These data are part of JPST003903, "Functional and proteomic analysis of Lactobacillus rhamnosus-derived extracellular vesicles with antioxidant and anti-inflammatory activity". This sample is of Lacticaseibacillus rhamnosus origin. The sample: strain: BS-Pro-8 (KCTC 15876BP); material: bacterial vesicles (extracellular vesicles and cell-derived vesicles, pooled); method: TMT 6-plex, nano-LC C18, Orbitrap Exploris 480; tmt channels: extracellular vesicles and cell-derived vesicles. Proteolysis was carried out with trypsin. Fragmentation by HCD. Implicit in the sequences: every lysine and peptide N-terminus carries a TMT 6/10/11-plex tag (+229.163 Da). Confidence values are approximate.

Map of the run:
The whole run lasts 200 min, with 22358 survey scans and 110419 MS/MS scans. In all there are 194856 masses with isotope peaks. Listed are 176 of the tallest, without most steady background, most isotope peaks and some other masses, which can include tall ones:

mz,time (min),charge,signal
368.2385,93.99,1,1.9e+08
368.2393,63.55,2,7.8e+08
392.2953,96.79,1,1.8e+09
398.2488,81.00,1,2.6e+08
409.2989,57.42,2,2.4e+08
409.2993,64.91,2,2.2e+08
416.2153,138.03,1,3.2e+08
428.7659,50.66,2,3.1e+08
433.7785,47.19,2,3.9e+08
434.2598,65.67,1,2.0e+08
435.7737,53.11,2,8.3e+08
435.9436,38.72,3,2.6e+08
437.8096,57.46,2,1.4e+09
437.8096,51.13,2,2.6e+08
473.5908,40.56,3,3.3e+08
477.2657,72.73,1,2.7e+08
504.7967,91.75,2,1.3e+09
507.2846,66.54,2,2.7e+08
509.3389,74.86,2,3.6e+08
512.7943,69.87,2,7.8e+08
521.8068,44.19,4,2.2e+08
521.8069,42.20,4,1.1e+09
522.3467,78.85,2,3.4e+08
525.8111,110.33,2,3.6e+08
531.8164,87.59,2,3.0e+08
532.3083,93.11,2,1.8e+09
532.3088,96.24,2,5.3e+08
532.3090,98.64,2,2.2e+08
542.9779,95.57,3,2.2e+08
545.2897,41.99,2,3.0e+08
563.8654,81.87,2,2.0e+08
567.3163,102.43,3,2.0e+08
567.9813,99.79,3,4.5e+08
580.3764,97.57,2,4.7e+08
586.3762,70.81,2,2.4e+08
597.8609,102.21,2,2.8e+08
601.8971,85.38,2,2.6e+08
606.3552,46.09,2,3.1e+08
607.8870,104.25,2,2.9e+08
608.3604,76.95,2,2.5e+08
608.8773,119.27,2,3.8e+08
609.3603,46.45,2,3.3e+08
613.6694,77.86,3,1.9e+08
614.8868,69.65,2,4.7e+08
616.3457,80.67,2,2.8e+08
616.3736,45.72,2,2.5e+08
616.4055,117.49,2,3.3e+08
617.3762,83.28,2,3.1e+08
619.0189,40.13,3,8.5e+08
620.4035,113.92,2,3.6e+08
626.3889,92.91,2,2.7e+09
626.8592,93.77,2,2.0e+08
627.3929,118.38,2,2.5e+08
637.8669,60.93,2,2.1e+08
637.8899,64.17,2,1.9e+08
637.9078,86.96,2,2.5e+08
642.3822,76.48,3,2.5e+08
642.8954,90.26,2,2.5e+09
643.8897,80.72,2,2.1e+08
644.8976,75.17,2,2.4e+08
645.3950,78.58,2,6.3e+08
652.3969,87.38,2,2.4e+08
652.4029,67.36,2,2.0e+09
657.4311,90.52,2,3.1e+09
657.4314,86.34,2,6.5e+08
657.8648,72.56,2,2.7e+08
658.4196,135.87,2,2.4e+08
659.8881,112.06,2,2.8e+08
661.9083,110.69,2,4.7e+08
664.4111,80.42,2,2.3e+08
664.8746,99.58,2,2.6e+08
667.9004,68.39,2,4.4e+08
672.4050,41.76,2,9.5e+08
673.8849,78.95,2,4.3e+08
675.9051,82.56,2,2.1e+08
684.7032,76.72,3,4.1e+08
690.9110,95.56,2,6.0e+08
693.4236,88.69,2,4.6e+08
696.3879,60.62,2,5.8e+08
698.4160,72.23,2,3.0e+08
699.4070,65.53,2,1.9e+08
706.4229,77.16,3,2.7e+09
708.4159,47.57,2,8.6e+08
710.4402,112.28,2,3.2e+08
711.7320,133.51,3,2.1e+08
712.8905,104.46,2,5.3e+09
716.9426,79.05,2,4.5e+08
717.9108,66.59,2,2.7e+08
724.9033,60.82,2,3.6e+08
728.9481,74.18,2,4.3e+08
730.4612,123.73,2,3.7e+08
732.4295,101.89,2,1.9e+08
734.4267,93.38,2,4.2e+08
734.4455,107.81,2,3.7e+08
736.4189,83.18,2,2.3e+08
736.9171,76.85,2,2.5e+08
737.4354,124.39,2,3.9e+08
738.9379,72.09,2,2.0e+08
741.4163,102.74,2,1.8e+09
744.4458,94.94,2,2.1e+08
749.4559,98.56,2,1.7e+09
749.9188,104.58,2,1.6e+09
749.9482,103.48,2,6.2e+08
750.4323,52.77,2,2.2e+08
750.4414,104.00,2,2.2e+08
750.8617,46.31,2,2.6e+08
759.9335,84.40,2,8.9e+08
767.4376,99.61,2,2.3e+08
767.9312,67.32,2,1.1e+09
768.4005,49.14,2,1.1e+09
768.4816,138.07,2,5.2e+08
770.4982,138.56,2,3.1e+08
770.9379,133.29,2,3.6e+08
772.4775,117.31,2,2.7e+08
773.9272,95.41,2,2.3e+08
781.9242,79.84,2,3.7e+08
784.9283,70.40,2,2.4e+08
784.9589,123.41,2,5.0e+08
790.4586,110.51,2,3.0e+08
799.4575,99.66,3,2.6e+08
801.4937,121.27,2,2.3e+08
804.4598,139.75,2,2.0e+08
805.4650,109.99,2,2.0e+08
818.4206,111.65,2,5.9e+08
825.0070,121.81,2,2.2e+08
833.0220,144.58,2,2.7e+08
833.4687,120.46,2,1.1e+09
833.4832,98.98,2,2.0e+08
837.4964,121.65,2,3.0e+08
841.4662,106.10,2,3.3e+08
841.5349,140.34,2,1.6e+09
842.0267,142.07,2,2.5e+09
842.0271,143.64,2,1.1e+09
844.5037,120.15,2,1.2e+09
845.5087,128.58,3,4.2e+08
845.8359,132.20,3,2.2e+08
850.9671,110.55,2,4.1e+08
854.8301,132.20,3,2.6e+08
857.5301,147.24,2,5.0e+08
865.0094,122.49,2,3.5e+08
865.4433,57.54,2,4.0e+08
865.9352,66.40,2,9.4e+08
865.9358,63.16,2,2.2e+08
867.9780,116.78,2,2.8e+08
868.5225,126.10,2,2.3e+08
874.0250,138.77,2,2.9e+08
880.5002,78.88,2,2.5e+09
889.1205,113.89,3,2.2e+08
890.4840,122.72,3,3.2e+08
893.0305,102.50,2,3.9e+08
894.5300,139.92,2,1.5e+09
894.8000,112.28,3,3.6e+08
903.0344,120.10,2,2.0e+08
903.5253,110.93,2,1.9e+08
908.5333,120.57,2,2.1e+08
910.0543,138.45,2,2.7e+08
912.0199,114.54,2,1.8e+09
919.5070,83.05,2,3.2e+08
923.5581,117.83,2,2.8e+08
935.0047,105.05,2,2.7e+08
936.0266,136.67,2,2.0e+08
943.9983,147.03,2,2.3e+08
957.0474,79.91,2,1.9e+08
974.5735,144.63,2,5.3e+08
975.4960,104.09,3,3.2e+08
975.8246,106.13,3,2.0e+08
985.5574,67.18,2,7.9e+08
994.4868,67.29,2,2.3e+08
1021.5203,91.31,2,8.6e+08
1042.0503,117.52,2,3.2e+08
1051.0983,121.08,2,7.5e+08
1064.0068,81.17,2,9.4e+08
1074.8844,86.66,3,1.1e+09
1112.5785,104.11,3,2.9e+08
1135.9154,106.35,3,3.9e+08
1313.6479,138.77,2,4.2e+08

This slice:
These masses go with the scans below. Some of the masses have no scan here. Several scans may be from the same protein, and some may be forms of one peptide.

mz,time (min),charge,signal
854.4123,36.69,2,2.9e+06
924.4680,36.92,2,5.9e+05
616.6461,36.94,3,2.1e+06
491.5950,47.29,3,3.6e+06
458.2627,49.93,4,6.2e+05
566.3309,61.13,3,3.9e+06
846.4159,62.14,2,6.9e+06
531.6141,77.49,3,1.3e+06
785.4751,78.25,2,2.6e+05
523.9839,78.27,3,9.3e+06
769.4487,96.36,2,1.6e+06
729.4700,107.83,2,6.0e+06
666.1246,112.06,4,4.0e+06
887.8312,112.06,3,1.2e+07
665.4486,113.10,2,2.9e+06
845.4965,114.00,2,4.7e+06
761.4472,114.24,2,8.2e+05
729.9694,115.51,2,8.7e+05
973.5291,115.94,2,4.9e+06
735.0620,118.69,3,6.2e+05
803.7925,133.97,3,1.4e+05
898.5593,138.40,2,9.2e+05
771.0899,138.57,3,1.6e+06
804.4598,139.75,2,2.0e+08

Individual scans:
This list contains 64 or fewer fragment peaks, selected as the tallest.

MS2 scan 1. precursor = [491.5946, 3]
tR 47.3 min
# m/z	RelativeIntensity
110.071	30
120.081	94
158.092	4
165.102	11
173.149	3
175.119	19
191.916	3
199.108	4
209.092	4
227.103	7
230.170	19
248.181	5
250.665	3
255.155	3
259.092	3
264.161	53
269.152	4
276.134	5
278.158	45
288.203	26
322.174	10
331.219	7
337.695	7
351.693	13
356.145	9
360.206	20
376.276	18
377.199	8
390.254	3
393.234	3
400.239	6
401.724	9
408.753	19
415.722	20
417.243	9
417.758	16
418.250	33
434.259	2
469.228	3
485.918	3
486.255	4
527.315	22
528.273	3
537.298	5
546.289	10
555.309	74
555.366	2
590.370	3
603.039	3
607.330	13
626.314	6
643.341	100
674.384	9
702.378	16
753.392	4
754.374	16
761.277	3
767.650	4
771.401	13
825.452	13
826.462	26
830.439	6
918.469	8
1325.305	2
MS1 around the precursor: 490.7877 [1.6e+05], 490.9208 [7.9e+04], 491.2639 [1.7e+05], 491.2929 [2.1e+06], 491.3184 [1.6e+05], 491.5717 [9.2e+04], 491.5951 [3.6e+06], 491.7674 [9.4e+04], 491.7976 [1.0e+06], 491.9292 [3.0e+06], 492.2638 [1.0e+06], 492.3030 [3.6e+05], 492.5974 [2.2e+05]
Peak assignments: y1 +R at 175.119 | y2 +L at 288.203 | y3 +E at 417.243 | y4 +E at 546.289 | y5 +P at 643.341 | y5++ at 322.174 | y6 +Q at 771.401 | y7 +F at 918.469 | b1 +T at 331.219 | b2 +S at 418.250 | b3 +H at 555.309 | b3++ at 278.158 | b4 +F at 702.378 | b4++ at 351.693 | b5 +Q at 830.439 | b5++ at 415.722 | y1-NH3 at 158.092 | y5-NH3 at 626.314 | y6-H2O at 753.392 | y6-NH3 at 754.374 | y6-H2O++ at 377.199 | b2-H2O at 400.239 | b3-H2O at 537.298 | b3-H2O++ at 269.152 | a2 at 390.254 | a3 at 527.315 | a4 at 674.384 | parent-NH3+++ at 485.918 | int(PE-CO) at 199.108 | int(PE-H2O) at 209.092 | int(PE) at 227.103 | int(EE) at 259.092 | int(FQ) at 276.134 | int(PEE) at 356.145 | int(PEEL) at 469.228 | imm H at 110.071 | imm F at 120.081 | tag ion at 230.170 | parent-NH3+++ M+1 at 486.255
Rank 1: TSHFQPEELR [99%]
Protein: Probable endonuclease 4 (nfo, A0A508Z5C7)

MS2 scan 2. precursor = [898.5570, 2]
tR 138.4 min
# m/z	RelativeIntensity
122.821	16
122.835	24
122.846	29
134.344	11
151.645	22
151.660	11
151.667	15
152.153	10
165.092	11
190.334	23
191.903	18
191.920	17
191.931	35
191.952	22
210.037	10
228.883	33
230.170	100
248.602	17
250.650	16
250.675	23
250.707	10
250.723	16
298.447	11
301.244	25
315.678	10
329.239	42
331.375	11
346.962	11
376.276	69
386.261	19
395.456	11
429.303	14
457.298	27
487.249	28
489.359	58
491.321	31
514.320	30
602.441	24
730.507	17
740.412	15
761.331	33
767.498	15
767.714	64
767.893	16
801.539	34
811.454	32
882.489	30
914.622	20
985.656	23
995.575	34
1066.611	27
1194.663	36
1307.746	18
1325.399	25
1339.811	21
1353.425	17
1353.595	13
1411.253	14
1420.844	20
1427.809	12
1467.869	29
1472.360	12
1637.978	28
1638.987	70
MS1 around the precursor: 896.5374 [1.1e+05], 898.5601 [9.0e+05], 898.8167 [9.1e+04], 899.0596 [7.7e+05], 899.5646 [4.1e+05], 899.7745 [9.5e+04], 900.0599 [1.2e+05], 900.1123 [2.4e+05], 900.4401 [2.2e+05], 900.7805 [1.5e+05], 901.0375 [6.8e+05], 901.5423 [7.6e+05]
Peak assignments: y1 +K at 376.276 | y2 +I at 489.359 | y3 +I at 602.441 | y4 +Q at 730.507 | y5 +A at 801.539 | y6 +I at 914.622 | y7 +A at 985.656 | y11 at 1339.811 | y13 +GA at 1467.869 | b1 +V at 329.239 | b2 +G at 386.261 | b3 +A at 457.298 | b4 +G at 514.320 | b6 +PE at 740.412 | b7 +A at 811.454 | b8 +A at 882.489 | b9 +I at 995.575 | b10 +A at 1066.611 | b11 +Q at 1194.663 | b12 +I at 1307.746 | b13 +I at 1420.844 | a1 at 301.244 | a3 at 429.303 | tag ion at 230.170
Rank 1: VGAGPEAAIAQIIK [99%]
Protein: Probable endonuclease 4 (nfo, A0A508Z5C7)

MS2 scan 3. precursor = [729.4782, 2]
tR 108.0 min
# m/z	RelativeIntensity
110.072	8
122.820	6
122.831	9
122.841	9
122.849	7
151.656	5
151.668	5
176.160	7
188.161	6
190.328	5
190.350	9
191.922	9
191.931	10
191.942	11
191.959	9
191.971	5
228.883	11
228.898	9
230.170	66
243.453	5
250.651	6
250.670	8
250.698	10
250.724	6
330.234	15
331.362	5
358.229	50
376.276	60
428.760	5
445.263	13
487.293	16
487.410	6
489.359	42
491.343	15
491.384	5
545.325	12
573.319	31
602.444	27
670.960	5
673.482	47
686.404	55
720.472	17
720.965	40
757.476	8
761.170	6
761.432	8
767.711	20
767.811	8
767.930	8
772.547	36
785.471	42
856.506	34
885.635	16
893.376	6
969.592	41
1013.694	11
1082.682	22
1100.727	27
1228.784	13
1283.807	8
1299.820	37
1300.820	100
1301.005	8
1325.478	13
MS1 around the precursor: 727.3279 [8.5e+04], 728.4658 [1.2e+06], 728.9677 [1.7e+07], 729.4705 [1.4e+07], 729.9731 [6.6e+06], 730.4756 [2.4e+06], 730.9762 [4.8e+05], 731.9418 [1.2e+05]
Peak assignments: y1 +K at 376.276 | y2 +I at 489.359 | y3 +I at 602.444 | y4 +A at 673.482 | y5 +V at 772.547 | y6 +L at 885.635 | y7 +Q at 1013.694 | y8 +S at 1100.727 | b1 +Q at 358.229 | b2 +S at 445.263 | b3 +Q at 573.319 | b4 +L at 686.404 | b5 +V at 785.471 | b6 +A at 856.506 | b7 +I at 969.592 | b8 +I at 1082.682 | a1 at 330.234 | a3 at 545.325 | a5 at 757.476 | parent-H2O++ at 720.472 | parent-NH3++ at 720.965 | tag ion at 230.170
Rank 1: QSQLVAIIK [99%]
Protein: DUF1797 family protein (BWR10_03885, A0AAX0K2Z1)

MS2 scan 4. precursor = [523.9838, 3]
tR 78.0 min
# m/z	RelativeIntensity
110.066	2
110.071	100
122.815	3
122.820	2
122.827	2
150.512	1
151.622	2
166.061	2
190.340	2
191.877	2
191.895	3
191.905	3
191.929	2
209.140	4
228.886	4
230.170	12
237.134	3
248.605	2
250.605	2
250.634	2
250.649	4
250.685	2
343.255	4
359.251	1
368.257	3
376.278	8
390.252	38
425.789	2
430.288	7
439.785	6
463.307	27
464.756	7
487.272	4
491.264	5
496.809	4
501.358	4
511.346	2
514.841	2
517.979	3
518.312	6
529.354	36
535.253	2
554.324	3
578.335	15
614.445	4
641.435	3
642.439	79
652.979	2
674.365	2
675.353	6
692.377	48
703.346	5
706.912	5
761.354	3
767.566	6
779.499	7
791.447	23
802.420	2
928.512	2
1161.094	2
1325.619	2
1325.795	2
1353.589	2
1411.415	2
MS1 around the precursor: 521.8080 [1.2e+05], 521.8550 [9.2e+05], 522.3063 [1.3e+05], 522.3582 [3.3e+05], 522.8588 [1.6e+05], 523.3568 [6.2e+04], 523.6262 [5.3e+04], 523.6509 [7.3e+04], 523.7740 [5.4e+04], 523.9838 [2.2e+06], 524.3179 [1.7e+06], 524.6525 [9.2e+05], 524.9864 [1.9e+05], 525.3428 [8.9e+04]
Peak assignments: y1 +K at 376.278 | y2 +S at 463.307 | y3 +D at 578.335 | y4 +N at 692.377 | y5 +V at 791.447 | y6 +H at 928.512 | y6++ at 464.756 | b1 +L at 343.255 | b2 +S at 430.288 | b3 +V at 529.354 | b4 +I at 642.439 | b5 +H at 779.499 | b5++ at 390.252 | b6++ +V at 439.785 | b7++ +N at 496.809 | b8++ +D at 554.324 | y1-NH3 at 359.251 | y4-H2O at 674.365 | y4-NH3 at 675.353 | b3-H2O at 511.346 | a3 at 501.358 | a4 at 614.445 | parent-H2O+++ at 517.979 | parent-NH3+++ at 518.312 | int(HV-CO) at 209.140 | int(HV) at 237.134 | imm H at 110.071 | tag ion at 230.170
Rank 1: LSVIHVNDSK [99%]
Protein: Probable endonuclease 4 (nfo, A0A508Z5C7)

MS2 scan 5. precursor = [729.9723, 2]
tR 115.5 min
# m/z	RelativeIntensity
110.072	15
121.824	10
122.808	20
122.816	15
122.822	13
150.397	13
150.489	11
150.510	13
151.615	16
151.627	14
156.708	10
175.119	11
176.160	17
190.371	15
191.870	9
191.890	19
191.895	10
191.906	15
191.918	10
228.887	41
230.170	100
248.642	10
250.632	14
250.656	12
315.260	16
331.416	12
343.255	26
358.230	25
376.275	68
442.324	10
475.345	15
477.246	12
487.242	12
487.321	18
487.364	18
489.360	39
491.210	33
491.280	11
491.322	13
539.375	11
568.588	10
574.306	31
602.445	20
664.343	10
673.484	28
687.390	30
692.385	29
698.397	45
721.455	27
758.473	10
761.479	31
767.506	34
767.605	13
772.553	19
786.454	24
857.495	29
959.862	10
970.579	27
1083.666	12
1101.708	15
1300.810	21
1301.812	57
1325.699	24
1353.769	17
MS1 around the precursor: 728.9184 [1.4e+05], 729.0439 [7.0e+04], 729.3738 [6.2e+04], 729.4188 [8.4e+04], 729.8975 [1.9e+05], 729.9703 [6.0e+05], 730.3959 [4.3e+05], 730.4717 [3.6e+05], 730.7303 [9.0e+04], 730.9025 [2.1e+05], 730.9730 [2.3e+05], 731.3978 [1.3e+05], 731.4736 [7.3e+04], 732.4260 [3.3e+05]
Compared with scan 3, this peptide measures about 0.99 Da heavier. Recurring here: that scan's b1, y1, y2, y3, y4 and y5. Shifted by that mass: that scan's b3 to 574.306, b4 to 687.390, b5 to 786.454, b6 to 857.495, b7 to 970.579.
Peak assignments: y1 +K at 376.275 | y2 +I at 489.360 | y3 +I at 602.445 | y4 +A at 673.484 | y5 +V at 772.553 | y8 +SQ[+0.9840]L at 1101.708 | b1 +Q at 358.230 | b3 +SQ[+0.9840] at 574.306 | b4 +L at 687.390 | b5 +V at 786.454 | b6 +A at 857.495 | b7 +I at 970.579 | b8 +I at 1083.666 | parent-NH3++ at 721.455 | tag ion at 230.170
Rank 1: QSQ[+0.9840]LVAIIK [98%]
Protein: DUF1797 family protein (BWR10_03885, A0AAX0K2Z1)

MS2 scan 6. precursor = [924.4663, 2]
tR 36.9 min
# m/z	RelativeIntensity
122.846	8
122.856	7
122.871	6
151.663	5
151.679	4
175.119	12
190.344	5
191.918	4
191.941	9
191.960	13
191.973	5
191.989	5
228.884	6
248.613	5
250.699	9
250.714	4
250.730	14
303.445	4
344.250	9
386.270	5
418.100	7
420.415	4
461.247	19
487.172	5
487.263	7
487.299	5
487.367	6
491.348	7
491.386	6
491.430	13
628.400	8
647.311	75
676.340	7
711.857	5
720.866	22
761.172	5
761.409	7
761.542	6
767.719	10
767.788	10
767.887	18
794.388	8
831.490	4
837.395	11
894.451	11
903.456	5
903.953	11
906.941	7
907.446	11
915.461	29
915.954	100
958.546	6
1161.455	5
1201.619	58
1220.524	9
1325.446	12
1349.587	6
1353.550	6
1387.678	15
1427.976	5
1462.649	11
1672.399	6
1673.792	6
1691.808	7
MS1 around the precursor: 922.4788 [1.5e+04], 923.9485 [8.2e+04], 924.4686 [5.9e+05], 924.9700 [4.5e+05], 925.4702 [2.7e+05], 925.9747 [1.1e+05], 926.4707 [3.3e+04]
Peak assignments: y1 +R at 175.119 | y4 +AQS at 461.247 | y6 +GE at 647.311 | y12 at 1220.524 | y13 +E at 1349.587 | y14 +L at 1462.649 | b1 +R at 386.270 | b3 +LE at 628.400 | b6 +AMQ at 958.546 | b9 +AGD at 1201.619 | b11 +GE at 1387.678 | b14 +AQS at 1673.792 | b14++ at 837.395 | b12-H2O++ at 720.866 | parent-H2O++ at 915.461 | parent-NH3++ at 915.954
Rank 1: RLEAMQAGDGEAQSR [99%]
Protein: DUF1797 family protein (BWR10_03885, A0AAX0K2Z1)

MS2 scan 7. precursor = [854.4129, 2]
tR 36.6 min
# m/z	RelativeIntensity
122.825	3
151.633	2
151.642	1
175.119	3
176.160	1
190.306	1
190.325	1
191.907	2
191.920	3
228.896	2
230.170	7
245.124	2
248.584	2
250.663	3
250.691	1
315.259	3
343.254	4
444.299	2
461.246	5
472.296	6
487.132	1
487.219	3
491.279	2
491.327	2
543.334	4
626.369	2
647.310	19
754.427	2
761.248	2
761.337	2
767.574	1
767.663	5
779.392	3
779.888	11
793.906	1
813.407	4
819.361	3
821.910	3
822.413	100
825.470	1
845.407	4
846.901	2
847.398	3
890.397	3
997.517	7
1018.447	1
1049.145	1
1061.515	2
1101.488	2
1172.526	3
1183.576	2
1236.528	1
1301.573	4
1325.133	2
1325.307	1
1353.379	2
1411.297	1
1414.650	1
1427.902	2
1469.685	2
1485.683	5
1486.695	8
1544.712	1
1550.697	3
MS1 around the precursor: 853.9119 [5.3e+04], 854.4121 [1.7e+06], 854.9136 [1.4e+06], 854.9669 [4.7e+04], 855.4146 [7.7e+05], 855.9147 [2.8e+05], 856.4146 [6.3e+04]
Compared with scan 6, the neutral mass is about 140.11 Da lighter. The peaks in common include that scan's y1, y4 and y6. Moved by the same mass: scan 6's b9 to 1061.515 (b8 here).
Peak assignments: y1 +R at 175.119 | y4 +AQS at 461.246 | y6 +GE at 647.310 | y8 +GD at 819.361 | y9 +A at 890.397 | y10 +Q at 1018.447 | y12 +AM[+15.9949] at 1236.528 | b1 +L at 343.254 | b2 +E at 472.296 | b3 +A at 543.334 | b8 at 1061.515 | y2-NH3 at 245.124 | y11-CH4SO at 1101.488 | y12-CH4SO at 1172.526 | y13-CH4SO at 1301.573 | b4-CH4SO at 626.369 | b5-CH4SO at 754.427 | b6-CH4SO at 825.470 | b8-CH4SO at 997.517 | b10-CH4SO at 1183.576 | a1 at 315.259 | a2 at 444.299 | parent-CH4SO++ at 822.413 | parent-H2O++ at 845.407 | tag ion at 230.170
Rank 1: LEAM[+15.9949]QAGDGEAQSR [99%]
Protein: DUF1797 family protein (BWR10_03885, A0AAX0K2Z1)

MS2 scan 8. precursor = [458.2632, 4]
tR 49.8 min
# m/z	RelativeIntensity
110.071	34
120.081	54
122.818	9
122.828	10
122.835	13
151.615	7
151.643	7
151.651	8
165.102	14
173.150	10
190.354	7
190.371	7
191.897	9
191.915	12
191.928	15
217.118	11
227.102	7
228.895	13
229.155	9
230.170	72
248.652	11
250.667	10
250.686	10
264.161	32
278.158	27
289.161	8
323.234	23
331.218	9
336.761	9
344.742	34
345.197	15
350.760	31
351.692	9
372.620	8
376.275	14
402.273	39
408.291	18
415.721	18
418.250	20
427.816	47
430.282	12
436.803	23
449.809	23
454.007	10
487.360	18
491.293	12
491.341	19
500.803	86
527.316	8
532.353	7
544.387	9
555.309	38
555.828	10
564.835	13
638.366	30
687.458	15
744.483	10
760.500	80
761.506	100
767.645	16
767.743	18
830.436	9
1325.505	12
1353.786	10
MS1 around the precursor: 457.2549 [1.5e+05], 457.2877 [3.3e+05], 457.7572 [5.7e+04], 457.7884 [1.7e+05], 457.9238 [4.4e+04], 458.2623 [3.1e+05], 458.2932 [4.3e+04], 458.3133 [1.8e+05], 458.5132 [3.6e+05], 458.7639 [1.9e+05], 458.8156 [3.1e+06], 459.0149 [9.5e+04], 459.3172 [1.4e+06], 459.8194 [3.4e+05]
Compared with scan 1, the neutral mass is about 357.26 Da heavier. Recurring here: scan 1's b1, b2, b3, b3++, b4++, b5 and b5++. Shifted by that mass, divided by the ion's charge: scan 1's y5++ to 500.803 (y6++ here).
Peak assignments: y1 +K at 376.275 | y3++ +LR at 323.234 | y6++ +PEE at 500.803 | y7++ +Q at 564.835 | y8++ +F at 638.366 | b1 +T at 331.218 | b2 +S at 418.250 | b3 +H at 555.309 | b3++ at 278.158 | b4++ +F at 351.692 | b5 +Q at 830.436 | b5++ at 415.721 | y7-H2O++ at 555.828 | a3 at 527.316 | parent-NH3++++ at 454.007 | imm H at 110.071 | imm F at 120.081 | tag ion at 230.170
Rank 1: TSHFQPEELRK [99%]
Protein: Probable endonuclease 4 (nfo, A0A508Z5C7)

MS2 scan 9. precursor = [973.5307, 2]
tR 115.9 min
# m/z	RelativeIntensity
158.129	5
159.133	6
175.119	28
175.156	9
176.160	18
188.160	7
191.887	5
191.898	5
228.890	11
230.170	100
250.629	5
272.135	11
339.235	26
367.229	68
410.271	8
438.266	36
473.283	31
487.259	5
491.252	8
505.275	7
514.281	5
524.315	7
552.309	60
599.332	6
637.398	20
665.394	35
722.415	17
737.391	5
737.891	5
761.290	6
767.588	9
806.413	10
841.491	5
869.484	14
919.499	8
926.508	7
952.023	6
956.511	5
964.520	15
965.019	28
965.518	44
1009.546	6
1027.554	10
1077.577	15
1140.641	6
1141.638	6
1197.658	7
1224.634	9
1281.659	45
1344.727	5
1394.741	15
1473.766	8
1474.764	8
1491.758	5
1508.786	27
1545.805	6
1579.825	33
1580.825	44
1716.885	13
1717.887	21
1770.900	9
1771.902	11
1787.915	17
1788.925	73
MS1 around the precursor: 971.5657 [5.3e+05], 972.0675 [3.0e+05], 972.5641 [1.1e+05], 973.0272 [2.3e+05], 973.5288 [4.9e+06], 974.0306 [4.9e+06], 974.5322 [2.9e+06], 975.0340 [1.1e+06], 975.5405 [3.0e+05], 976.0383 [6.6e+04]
Peak assignments: y1 +R at 175.119 | y4 +ALN at 473.283 | y7 +GFE at 806.413 | y8 +I at 919.499 | y10 +GT at 1077.577 | y11 +F at 1224.634 | y12 +G at 1281.659 | y13 +I at 1394.741 | y14 +N at 1508.786 | y15 +A at 1579.825 | b1 +H at 367.229 | b2 +A at 438.266 | b3 +N at 552.309 | b4 +I at 665.394 | b5 +G at 722.415 | b6 +F at 869.484 | b7 +G at 926.508 | b8 +T at 1027.554 | b8++ at 514.281 | b9 +I at 1140.641 | b10 +G at 1197.658 | b10++ at 599.332 | b11 +F at 1344.727 | b12 +E at 1473.766 | b12++ at 737.391 | y2-NH3 at 272.135 | y14-NH3 at 1491.758 | b8-H2O at 1009.546 | b8-H2O++ at 505.275 | a1 at 339.235 | a2 at 410.271 | a3 at 524.315 | a4 at 637.398 | a6 at 841.491 | parent-H2O++ at 964.520 | parent-NH3++ at 965.019 | tag ion at 230.170 | b12++ M+1 at 737.891 | parent-NH3++ M+1 at 965.518 | b9 M+1 at 1141.638 | b12 M+1 at 1474.764 | y15 M+1 at 1580.825
Rank 1: HANIGFGTIGFEALNR [99%]
Protein: Probable endonuclease 4 (nfo, A0A508Z5C7)

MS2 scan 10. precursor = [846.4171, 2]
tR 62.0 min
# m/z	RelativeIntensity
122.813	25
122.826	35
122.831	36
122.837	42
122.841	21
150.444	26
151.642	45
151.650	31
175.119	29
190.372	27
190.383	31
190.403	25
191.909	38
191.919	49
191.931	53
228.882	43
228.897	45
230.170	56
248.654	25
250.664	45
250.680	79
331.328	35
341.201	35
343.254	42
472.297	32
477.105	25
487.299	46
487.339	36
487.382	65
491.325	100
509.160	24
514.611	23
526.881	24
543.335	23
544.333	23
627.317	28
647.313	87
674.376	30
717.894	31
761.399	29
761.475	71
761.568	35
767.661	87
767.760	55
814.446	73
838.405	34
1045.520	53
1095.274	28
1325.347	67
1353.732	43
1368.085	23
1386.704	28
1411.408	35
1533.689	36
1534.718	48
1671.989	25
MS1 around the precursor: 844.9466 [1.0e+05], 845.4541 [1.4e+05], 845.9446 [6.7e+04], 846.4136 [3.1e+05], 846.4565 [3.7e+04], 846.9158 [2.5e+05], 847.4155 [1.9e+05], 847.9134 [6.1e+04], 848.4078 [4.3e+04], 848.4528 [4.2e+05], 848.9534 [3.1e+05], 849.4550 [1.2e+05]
Relative to scan 7, the neutral mass is about 15.99 Da lighter. Recurring here: that scan's b1, b2, b3, y1 and y6. Shifted by that mass: scan 7's b8 to 1045.520.
Peak assignments: y1 +R at 175.119 | y6 at 647.313 | b1 +L at 343.254 | b2 +E at 472.297 | b3 +A at 543.335 | b4 +M at 674.376 | b8 at 1045.520 | tag ion at 230.170
Rank 1: LEAMQAGDGEAQSR [90%]
Protein: DUF1797 family protein (BWR10_03885, A0AAX0K2Z1)

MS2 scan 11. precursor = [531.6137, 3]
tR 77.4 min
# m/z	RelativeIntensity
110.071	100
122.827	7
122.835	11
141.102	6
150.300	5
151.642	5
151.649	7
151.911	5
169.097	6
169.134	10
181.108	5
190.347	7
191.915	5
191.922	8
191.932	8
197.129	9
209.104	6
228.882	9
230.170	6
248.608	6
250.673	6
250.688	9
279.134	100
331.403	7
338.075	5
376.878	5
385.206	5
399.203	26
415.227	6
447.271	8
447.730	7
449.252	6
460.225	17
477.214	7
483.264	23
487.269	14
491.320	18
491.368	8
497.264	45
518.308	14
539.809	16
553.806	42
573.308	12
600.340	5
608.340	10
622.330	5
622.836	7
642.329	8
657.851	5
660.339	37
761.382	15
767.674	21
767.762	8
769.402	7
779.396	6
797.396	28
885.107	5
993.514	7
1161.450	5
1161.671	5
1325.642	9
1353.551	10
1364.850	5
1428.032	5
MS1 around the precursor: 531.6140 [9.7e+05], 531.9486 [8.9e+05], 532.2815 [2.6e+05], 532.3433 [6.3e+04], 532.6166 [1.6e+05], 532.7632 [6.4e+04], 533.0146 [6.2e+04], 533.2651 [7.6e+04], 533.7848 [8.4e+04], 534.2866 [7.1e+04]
Peak assignments: y2 +PY at 279.134 | b2 +DD at 460.225 | b3 +I at 573.308 | b4 +S at 660.339 | b5 +H at 797.396 | b5++ at 399.203 | b6++ +P at 447.730 | b7 +V at 993.514 | b7++ at 497.264 | b8++ +I at 553.806 | b9++ +H at 622.330 | b10++ +A at 657.851 | b4-H2O at 642.329 | b5-H2O at 779.396 | a5 at 769.402 | int(AP-CO) at 141.102 | int(AP) at 169.097 | int(PV-CO) at 169.134 | int(HA-CO) at 181.108 | int(PV) at 197.129 | int(HA) at 209.104 | int(HPVI) at 447.271 | int(PVIHA) at 518.308 | imm H at 110.071 | tag ion at 230.170 | b9++ M+1 at 622.836
Rank 1: DDISHPVIHAPY [99%]
Protein: Probable endonuclease 4 (nfo, A0A508Z5C7)

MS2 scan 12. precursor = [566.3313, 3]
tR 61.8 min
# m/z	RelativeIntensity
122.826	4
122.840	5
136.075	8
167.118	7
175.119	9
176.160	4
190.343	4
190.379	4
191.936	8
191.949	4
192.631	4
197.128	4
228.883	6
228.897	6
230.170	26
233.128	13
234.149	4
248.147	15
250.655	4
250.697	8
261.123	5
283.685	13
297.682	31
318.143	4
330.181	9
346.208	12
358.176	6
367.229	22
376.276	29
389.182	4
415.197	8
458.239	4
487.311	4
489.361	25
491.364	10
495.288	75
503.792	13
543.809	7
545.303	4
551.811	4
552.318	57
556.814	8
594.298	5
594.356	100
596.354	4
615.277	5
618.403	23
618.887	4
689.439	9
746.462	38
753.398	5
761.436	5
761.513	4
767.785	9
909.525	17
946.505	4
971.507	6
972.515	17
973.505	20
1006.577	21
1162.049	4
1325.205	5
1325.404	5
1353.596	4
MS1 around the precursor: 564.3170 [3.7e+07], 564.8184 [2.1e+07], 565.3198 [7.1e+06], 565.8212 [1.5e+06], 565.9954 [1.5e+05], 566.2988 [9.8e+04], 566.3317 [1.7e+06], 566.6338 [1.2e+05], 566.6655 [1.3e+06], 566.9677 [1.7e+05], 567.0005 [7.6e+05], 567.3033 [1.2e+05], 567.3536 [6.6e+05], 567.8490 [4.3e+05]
Peak assignments: y1 +K at 376.276 | y2 +I at 489.361 | y3 +E at 618.403 | y4 +A at 689.439 | y5 +G at 746.462 | y6 +Y at 909.525 | y7 +P at 1006.577 | y7++ at 503.792 | y8++ +P at 552.318 | b1 +H at 367.229 | b2 +Q at 495.288 | b2++ at 248.147 | b3 +V at 594.356 | b3++ at 297.682 | b4++ +P at 346.208 | y8-NH3++ at 543.809 | int(VP) at 197.128 | int(PY-CO) at 233.128 | int(PY) at 261.123 | int(PYG) at 318.143 | int(PPY) at 358.176 | int(PYGA) at 389.182 | int(PPYG) at 415.197 | int(PPYGAE) at 615.277 | imm Y at 136.075 | tag ion at 230.170
Rank 1: HQVPPYGAEIK [99%]
Protein: Probable endonuclease 4 (nfo, A0A508Z5C7)

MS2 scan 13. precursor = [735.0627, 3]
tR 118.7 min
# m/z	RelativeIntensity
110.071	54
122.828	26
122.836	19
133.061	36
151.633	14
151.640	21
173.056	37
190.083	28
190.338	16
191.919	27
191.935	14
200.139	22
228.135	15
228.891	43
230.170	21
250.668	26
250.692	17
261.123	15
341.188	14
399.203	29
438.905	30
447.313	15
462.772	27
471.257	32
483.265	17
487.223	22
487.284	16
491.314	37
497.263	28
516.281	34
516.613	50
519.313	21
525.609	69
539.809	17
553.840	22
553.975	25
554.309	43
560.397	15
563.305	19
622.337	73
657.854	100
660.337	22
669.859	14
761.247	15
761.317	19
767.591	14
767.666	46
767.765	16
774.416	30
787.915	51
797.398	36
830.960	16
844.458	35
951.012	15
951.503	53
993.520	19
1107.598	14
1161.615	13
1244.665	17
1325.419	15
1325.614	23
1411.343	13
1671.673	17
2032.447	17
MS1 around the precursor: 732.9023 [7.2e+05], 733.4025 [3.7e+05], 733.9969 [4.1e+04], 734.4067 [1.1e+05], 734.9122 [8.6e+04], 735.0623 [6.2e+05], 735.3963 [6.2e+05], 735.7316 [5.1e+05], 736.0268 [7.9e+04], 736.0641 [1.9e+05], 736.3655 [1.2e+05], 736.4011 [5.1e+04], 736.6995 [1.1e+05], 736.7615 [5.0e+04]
Relative to scan 11, this peptide measures about 610.35 Da heavier. Shared peaks include scan 11's b4, b5, b5++, b7, b7++, b9++ and b10++.
Peak assignments: y1 +N at 133.061 | y2 +G at 190.083 | y5 +VNL at 516.281 | b4 at 660.337 | b5 +H at 797.398 | b5++ at 399.203 | b7 +PV at 993.520 | b7++ at 497.263 | b9++ +IH at 622.337 | b10++ +A at 657.854 | b12++ +PY at 787.915 | b13++ +I at 844.458 | b15++ +VN at 951.012 | y2-NH3 at 173.056 | imm H at 110.071 | tag ion at 230.170
Rank 1: DDISHPVIHAPYIVNLGN [99%]
Protein: Probable endonuclease 4 (nfo, A0A508Z5C7)

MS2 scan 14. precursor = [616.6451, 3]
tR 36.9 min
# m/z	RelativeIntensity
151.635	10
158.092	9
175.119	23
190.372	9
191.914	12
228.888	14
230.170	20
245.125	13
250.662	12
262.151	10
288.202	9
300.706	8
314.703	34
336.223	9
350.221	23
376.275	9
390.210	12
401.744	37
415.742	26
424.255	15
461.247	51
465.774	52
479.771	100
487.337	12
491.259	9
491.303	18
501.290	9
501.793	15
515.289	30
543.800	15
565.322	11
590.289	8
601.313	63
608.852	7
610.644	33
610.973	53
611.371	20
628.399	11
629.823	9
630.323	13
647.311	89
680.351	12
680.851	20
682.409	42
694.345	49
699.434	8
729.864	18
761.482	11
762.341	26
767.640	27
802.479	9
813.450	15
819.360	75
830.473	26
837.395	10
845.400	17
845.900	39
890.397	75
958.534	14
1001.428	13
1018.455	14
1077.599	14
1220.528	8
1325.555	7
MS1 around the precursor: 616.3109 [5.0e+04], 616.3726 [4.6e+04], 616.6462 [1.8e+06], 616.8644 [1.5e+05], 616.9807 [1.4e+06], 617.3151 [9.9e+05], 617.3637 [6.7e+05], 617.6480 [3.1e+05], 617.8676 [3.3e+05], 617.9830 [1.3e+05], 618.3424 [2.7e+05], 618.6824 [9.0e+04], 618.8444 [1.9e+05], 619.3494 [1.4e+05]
The same neutral mass as scan 6, in a different charge state and at about the same time. The peaks in common include that scan's b3, b6, y1, y4, y6 and y12.
Peak assignments: y1 +R at 175.119 | y2 +S at 262.151 | y3 +Q at 390.210 | y4 +A at 461.247 | y5 +E at 590.289 | y6 +G at 647.311 | y7 +D at 762.341 | y8 +G at 819.360 | y9 +A at 890.397 | y10 +Q at 1018.455 | y12 +AM at 1220.528 | b3 +RLE at 628.399 | b3++ at 314.703 | b4 +A at 699.434 | b4++ at 350.221 | b5 +M at 830.473 | b5++ at 415.742 | b6 +Q at 958.534 | b6++ at 479.771 | b7++ +A at 515.289 | b8++ +G at 543.800 | b9++ +D at 601.313 | b10++ +G at 629.823 | b11++ +E at 694.345 | b12++ +A at 729.864 | y1-NH3 at 158.092 | y2-NH3 at 245.125 | y10-NH3 at 1001.428 | b3-NH3 at 611.371 | b4-NH3 at 682.409 | b5-NH3 at 813.450 | a5 at 802.479 | parent-H2O+++ at 610.644 | parent-NH3+++ at 610.973 | tag ion at 230.170 | b10++ M+1 at 630.323
Rank 1: RLEAMQAGDGEAQSR [99%]
Protein: DUF1797 family protein (BWR10_03885, A0AAX0K2Z1)

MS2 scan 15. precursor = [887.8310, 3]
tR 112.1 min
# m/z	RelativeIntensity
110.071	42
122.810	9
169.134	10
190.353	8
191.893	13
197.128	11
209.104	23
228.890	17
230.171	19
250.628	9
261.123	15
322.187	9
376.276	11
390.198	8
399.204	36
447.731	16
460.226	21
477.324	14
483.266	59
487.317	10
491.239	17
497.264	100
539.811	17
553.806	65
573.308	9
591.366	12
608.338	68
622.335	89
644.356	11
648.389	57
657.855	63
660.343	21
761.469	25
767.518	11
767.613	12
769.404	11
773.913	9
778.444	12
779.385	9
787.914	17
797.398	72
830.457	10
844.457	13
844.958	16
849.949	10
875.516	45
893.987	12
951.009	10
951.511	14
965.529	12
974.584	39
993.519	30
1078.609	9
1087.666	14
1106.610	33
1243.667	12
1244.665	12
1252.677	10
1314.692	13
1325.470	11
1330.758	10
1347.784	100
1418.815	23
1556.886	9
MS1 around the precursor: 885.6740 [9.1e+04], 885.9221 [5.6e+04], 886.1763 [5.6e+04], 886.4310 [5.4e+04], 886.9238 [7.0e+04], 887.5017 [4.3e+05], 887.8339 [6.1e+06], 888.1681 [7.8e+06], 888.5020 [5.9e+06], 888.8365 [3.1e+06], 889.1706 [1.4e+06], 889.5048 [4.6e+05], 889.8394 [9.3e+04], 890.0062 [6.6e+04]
Against scan 13, the neutral mass is about 458.30 Da heavier. Shared peaks include that scan's b5++, b7, b7++, b9++, b10++, b12++, b13++ and b15++. Shifted by that mass: that scan's y1 to 591.366 (y3 here), y2 to 648.389 (y4 here), y5 to 974.584 (y7 here).
Peak assignments: y1 +K at 376.276 | y2 +T at 477.324 | y3 +N at 591.366 | y4 +G at 648.389 | y5 +L at 761.469 | y6 +N at 875.516 | y7 +V at 974.584 | y8 +I at 1087.666 | y10 +PY at 1347.784 | y11 +A at 1418.815 | y12++ +H at 778.444 | b2 +DD at 460.226 | b3 +I at 573.308 | b4 +S at 660.343 | b5 +H at 797.398 | b5++ at 399.204 | b6++ +P at 447.731 | b7 +V at 993.519 | b7++ at 497.264 | b8 +I at 1106.610 | b8++ at 553.806 | b9 +H at 1243.667 | b9++ at 622.335 | b10 +A at 1314.692 | b10++ at 657.855 | b12++ +PY at 787.914 | b13++ +I at 844.457 | b14++ +V at 893.987 | b15++ +N at 951.009 | y10-NH3 at 1330.758 | b5-H2O at 779.385 | b5-H2O++ at 390.198 | a5 at 769.404 | a7 at 965.529 | a8 at 1078.609 | int(PV-CO) at 169.134 | int(PV) at 197.128 | int(HA) at 209.104 | int(PY) at 261.123 | int(IHA) at 322.187 | imm H at 110.071 | tag ion at 230.171 | b13++ M+1 at 844.958 | b15++ M+1 at 951.511 | b9 M+1 at 1244.665
Rank 1: DDISHPVIHAPYIVNLGNTK [99%]
Protein: Probable endonuclease 4 (nfo, A0A508Z5C7)

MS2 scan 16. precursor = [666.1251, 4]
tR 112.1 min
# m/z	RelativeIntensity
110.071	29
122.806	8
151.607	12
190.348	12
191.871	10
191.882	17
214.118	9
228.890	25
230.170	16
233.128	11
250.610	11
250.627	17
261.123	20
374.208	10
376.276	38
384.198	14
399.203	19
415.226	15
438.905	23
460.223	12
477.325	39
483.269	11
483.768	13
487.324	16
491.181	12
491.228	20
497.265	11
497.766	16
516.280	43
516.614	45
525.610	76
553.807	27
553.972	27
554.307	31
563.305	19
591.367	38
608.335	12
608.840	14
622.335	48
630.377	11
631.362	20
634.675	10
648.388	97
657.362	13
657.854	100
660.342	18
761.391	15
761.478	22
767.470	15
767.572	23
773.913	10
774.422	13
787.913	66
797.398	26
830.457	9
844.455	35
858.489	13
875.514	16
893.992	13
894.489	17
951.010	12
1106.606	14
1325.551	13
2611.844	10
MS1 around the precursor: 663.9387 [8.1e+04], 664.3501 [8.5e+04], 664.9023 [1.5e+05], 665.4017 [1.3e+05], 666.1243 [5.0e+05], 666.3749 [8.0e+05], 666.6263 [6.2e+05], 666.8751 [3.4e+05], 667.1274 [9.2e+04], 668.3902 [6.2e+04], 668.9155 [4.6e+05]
Same neutral mass as scan 15, at another charge and at about the same time. Recurring here: that scan's b14++, b15++, y1, y2, y3, y4, y5 and y6.
Peak assignments: y1 +K at 376.276 | y2 +T at 477.325 | y3 +N at 591.367 | y4 +G at 648.388 | y5 +L at 761.478 | y6 +N at 875.514 | b2 +DD at 460.223 | b4 +IS at 660.342 | b5 +H at 797.398 | b5++ at 399.203 | b7++ +PV at 497.265 | b8 +I at 1106.606 | b8++ at 553.807 | b9++ +H at 622.335 | b9+++ at 415.226 | b10++ +A at 657.854 | b10+++ at 438.905 | b12++ +PY at 787.913 | b12+++ at 525.610 | b13++ +I at 844.455 | b13+++ at 563.305 | b14++ +V at 893.992 | b15++ +N at 951.010 | y4-H2O at 630.377 | y4-NH3 at 631.362 | y6-NH3 at 858.489 | int(VN) at 214.118 | int(PY-CO) at 233.128 | int(PY) at 261.123 | int(PYI) at 374.208 | imm H at 110.071 | tag ion at 230.170 | b8++ M+1 at 554.307 | b14++ M+1 at 894.489
Rank 1: DDISHPVIHAPYIVNLGNTK [99%]
Protein: Probable endonuclease 4 (nfo, A0A508Z5C7)

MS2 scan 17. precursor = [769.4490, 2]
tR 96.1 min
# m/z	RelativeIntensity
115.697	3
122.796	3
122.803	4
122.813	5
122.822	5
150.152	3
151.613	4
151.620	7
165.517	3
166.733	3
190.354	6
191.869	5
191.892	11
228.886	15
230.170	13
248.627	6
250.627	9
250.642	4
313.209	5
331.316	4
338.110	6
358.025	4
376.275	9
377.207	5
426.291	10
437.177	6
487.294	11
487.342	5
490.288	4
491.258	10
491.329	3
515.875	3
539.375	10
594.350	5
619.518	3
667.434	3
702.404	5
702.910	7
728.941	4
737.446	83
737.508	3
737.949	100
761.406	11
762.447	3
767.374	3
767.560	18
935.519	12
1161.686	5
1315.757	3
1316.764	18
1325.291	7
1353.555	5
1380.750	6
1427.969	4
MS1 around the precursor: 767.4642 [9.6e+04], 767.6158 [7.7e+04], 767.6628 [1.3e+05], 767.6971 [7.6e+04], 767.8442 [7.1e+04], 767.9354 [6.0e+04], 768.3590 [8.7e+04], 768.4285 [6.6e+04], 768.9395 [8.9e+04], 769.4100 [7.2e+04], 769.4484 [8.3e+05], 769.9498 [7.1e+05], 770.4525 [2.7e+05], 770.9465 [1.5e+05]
Peak assignments: y1 +K at 376.275 | y3 +SM at 594.350 | y7 at 935.519 | y9 +LI at 1161.686 | b1 +M[+15.9949] at 377.207 | b2 +L at 490.288 | b2-CH4SO at 426.291 | b3-CH4SO at 539.375 | b5-CH4SO at 667.434 | parent-CH4SO++ at 737.446 | tag ion at 230.170 | parent-CH4SO++ M+1 at 737.949
Rank 1: M[+15.9949]LIGANVSMK [90%]
Protein: Probable endonuclease 4 (nfo, A0A508Z5C7)

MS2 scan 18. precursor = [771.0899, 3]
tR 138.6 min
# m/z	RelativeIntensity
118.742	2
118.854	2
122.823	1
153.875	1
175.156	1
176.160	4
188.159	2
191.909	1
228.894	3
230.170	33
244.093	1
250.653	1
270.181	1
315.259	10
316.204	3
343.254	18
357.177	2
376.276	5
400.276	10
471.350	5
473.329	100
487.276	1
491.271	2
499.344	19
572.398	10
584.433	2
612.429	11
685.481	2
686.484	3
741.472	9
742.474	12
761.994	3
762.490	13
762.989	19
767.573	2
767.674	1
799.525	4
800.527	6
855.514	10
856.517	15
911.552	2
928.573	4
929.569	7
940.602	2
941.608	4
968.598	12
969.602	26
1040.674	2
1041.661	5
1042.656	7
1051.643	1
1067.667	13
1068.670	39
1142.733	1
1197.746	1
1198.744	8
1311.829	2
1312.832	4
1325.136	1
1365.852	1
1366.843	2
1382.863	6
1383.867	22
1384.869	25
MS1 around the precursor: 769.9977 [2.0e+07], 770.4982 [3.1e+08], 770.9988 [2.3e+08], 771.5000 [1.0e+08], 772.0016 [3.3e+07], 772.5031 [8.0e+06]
Peak assignments: no ion series assigned
Rank 1: no confident match
Several fragments fit a peptide of similar m/z: IGVIENLVPK/2 at m/z 770.50, with y1 at 376.276 | b2 at 400.276 | y2 at 473.329 | b3 at 499.344 | y3 at 572.398 | b4 at 612.429 | y4 at 685.481 | b5 at 741.472 | y5 at 799.525 | b6 at 855.514 | y6 at 928.573 | b7 at 968.598 | b8 at 1067.667 | y9 at 1197.746

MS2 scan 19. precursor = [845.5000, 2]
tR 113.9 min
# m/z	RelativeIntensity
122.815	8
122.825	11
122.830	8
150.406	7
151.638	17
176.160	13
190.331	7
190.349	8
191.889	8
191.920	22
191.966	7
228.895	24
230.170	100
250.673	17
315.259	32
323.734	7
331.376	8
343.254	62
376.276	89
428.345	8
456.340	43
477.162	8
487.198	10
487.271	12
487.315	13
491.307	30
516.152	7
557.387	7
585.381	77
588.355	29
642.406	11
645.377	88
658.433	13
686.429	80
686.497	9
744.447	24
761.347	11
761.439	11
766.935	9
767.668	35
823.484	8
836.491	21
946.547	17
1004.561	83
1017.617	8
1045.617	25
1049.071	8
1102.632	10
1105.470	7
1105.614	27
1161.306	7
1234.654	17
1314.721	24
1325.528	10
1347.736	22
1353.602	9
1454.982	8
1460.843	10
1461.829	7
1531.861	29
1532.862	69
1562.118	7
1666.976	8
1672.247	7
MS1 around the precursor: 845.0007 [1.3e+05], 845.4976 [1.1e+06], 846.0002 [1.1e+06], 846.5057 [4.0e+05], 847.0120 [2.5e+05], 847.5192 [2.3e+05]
Peak assignments: y1 +K at 376.276 | y2 +D at 491.307 | y3 +P at 588.355 | y4 +G at 645.377 | y5 +V at 744.447 | y7 +PY at 1004.561 | y8 +T at 1105.614 | y9 +E at 1234.654 | y10 +L at 1347.736 | b1 +I at 343.254 | b2 +L at 456.340 | b3 +E at 585.381 | b4 +T at 686.429 | b6 +PY at 946.547 | b7 +V at 1045.617 | b8 +G at 1102.632 | b10 +PD at 1314.721 | a1 at 315.259 | a2 at 428.345 | a3 at 557.387 | a4 at 658.433 | a7 at 1017.617 | parent-H2O++ at 836.491 | tag ion at 230.170
Rank 1: ILETPYVGPDK [99%]
Protein: Probable endonuclease 4 (nfo, A0A508Z5C7)

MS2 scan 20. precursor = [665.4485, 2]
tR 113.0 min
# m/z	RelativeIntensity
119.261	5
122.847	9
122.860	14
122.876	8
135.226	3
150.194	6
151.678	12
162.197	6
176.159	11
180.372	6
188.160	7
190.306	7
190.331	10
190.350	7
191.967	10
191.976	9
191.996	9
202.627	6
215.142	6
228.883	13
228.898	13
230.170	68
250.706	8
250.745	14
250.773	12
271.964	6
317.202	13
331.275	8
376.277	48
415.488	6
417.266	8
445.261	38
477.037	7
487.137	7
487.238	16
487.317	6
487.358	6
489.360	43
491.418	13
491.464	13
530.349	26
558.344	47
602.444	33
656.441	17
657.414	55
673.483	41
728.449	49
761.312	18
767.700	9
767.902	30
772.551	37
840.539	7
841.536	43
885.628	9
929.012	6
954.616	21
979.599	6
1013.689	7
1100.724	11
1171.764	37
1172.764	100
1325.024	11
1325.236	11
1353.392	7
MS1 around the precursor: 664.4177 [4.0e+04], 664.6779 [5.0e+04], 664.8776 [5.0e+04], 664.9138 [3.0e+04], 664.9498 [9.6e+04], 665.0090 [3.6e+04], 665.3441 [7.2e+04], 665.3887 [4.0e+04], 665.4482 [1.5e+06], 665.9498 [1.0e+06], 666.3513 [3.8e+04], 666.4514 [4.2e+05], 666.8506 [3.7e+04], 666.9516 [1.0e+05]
Relative to scan 3, this peptide measures about 128.06 Da lighter. Shared peaks include that scan's y1, y2, y3, y4, y5, y6 and y7. Moved by the same mass: that scan's b2 to 317.202 (b1 here), b3 to 445.261 (b2 here), b4 to 558.344 (b3 here), b5 to 657.414 (b4 here), b6 to 728.449 (b5 here).
Peak assignments: y1 +K at 376.277 | y2 +I at 489.360 | y3 +I at 602.444 | y4 +A at 673.483 | y5 +V at 772.551 | y6 +L at 885.628 | y7 +Q at 1013.689 | b1 +S at 317.202 | b2 +Q at 445.261 | b3 +L at 558.344 | b4 +V at 657.414 | b5 +A at 728.449 | b6 +I at 841.536 | b7 +I at 954.616 | a2 at 417.266 | a3 at 530.349 | parent-H2O++ at 656.441 | tag ion at 230.170
Rank 1: SQLVAIIK [99%]
Protein: DUF1797 family protein (BWR10_03885, A0AAX0K2Z1)

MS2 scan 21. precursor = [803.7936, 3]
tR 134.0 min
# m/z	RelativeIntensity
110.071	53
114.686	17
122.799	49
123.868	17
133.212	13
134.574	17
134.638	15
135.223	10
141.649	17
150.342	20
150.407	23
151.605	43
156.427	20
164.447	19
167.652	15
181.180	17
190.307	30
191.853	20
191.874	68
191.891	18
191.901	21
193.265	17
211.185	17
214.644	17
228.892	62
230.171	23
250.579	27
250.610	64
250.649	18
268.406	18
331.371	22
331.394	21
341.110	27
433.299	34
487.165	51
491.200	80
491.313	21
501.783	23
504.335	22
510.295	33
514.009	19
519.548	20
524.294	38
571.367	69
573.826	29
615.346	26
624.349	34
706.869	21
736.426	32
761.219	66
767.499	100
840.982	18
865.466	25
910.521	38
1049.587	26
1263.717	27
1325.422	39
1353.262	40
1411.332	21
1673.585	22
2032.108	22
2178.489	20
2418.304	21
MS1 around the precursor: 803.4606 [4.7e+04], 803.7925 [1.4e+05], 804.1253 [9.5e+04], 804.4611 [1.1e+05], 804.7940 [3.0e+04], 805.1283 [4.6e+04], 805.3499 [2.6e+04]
Peak assignments: y2 +GK at 433.299 | y3 +A at 504.335 | y5 +TM at 736.426 | y6 +E at 865.466 | y8 +AL at 1049.587 | y10 +TI at 1263.717 | b3 +IID at 571.367 | b6 +PNQ at 910.521 | b7++ +H at 524.294 | b8++ +V at 573.826 | b9++ +T at 624.349 | b9-H2O++ at 615.346 | imm H at 110.071 | tag ion at 230.171
Rank 1: IIDPNQHVTIALETMAGK [99%]
Protein: Probable endonuclease 4 (nfo, A0A508Z5C7)

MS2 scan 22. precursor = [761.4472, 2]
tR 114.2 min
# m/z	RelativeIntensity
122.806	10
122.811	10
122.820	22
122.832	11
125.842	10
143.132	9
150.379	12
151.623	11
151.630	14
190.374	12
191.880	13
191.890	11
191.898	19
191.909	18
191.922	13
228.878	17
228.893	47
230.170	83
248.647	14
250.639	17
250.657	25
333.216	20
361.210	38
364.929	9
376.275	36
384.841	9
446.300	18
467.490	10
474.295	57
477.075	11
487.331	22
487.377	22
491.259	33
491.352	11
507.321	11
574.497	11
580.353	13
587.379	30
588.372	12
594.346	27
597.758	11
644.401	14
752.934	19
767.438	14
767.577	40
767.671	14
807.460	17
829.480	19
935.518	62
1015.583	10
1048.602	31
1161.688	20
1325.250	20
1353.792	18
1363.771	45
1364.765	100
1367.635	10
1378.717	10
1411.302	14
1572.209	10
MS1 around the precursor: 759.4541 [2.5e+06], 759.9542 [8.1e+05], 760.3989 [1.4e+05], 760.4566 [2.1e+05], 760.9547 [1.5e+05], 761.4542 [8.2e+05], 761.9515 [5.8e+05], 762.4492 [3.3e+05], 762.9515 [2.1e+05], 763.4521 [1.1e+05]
Against scan 17, this peptide measures about 16.00 Da lighter. The peaks in common include scan 17's y1, y3, y7 and y9. Shifted by that mass: scan 17's b1 to 361.210, b2 to 474.295.
Peak assignments: y1 +K at 376.275 | y2 +M at 507.321 | y3 +S at 594.346 | y5 +NV at 807.460 | y7 +GA at 935.518 | y8 +I at 1048.602 | y9 +L at 1161.688 | b1 +M at 361.210 | b2 +L at 474.295 | b3 +I at 587.379 | b4 +G at 644.401 | b6 +AN at 829.480 | b8 +VS at 1015.583 | a1 at 333.216 | a2 at 446.300 | parent-NH3++ at 752.934 | tag ion at 230.170
Rank 1: MLIGANVSMK [99%]
Protein: Probable endonuclease 4 (nfo, A0A508Z5C7)

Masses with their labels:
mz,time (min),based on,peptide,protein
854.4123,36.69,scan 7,LEAM[+15.9949]QAGDGEAQSR,DUF1797 family protein (A0AAX0K2Z1)
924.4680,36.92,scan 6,RLEAMQAGDGEAQSR,DUF1797 family protein (A0AAX0K2Z1)
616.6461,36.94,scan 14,RLEAMQAGDGEAQSR,DUF1797 family protein (A0AAX0K2Z1)
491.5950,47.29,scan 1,TSHFQPEELR,nfo
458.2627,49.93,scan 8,TSHFQPEELRK,nfo
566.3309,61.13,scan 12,HQVPPYGAEIK,nfo
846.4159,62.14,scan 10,LEAMQAGDGEAQSR,DUF1797 family protein (A0AAX0K2Z1)
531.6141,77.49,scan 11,DDISHPVIHAPY,nfo
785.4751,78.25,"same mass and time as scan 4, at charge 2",LSVIHVNDSK,nfo
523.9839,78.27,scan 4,LSVIHVNDSK,nfo
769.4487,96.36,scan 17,M[+15.9949]LIGANVSMK,nfo
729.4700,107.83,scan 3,QSQLVAIIK,DUF1797 family protein (A0AAX0K2Z1)
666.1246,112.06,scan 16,DDISHPVIHAPYIVNLGNTK,nfo
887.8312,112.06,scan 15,DDISHPVIHAPYIVNLGNTK,nfo
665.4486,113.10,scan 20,SQLVAIIK,DUF1797 family protein (A0AAX0K2Z1)
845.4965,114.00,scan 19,ILETPYVGPDK,nfo
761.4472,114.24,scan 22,MLIGANVSMK,nfo
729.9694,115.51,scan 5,QSQ[+0.9840]LVAIIK,DUF1797 family protein (A0AAX0K2Z1)
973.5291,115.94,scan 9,HANIGFGTIGFEALNR,nfo
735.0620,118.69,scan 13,DDISHPVIHAPYIVNLGN,nfo
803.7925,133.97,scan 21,IIDPNQHVTIALETMAGK,nfo
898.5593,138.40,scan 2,VGAGPEAAIAQIIK,nfo
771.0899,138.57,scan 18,unknown,-
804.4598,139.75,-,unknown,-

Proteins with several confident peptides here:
- Scans 1, 2, 4, 8, 9, 11, 12, 13, 15, 16, 17, 19, 21 and 22: 12 peptides of Probable endonuclease 4 (nfo, A0A508Z5C7). These scans cover residues 1-10, 60-79, 114-127, 132-149, 209-218, 228-243, 256-266, 268-278 and 282-292 of its 295 residues.
- Scans 3, 5, 6, 7, 10, 14 and 20: 4 peptides of DUF1797 family protein (BWR10_03885, A0AAX0K2Z1). These scans cover residues 3-26 of its 93 residues.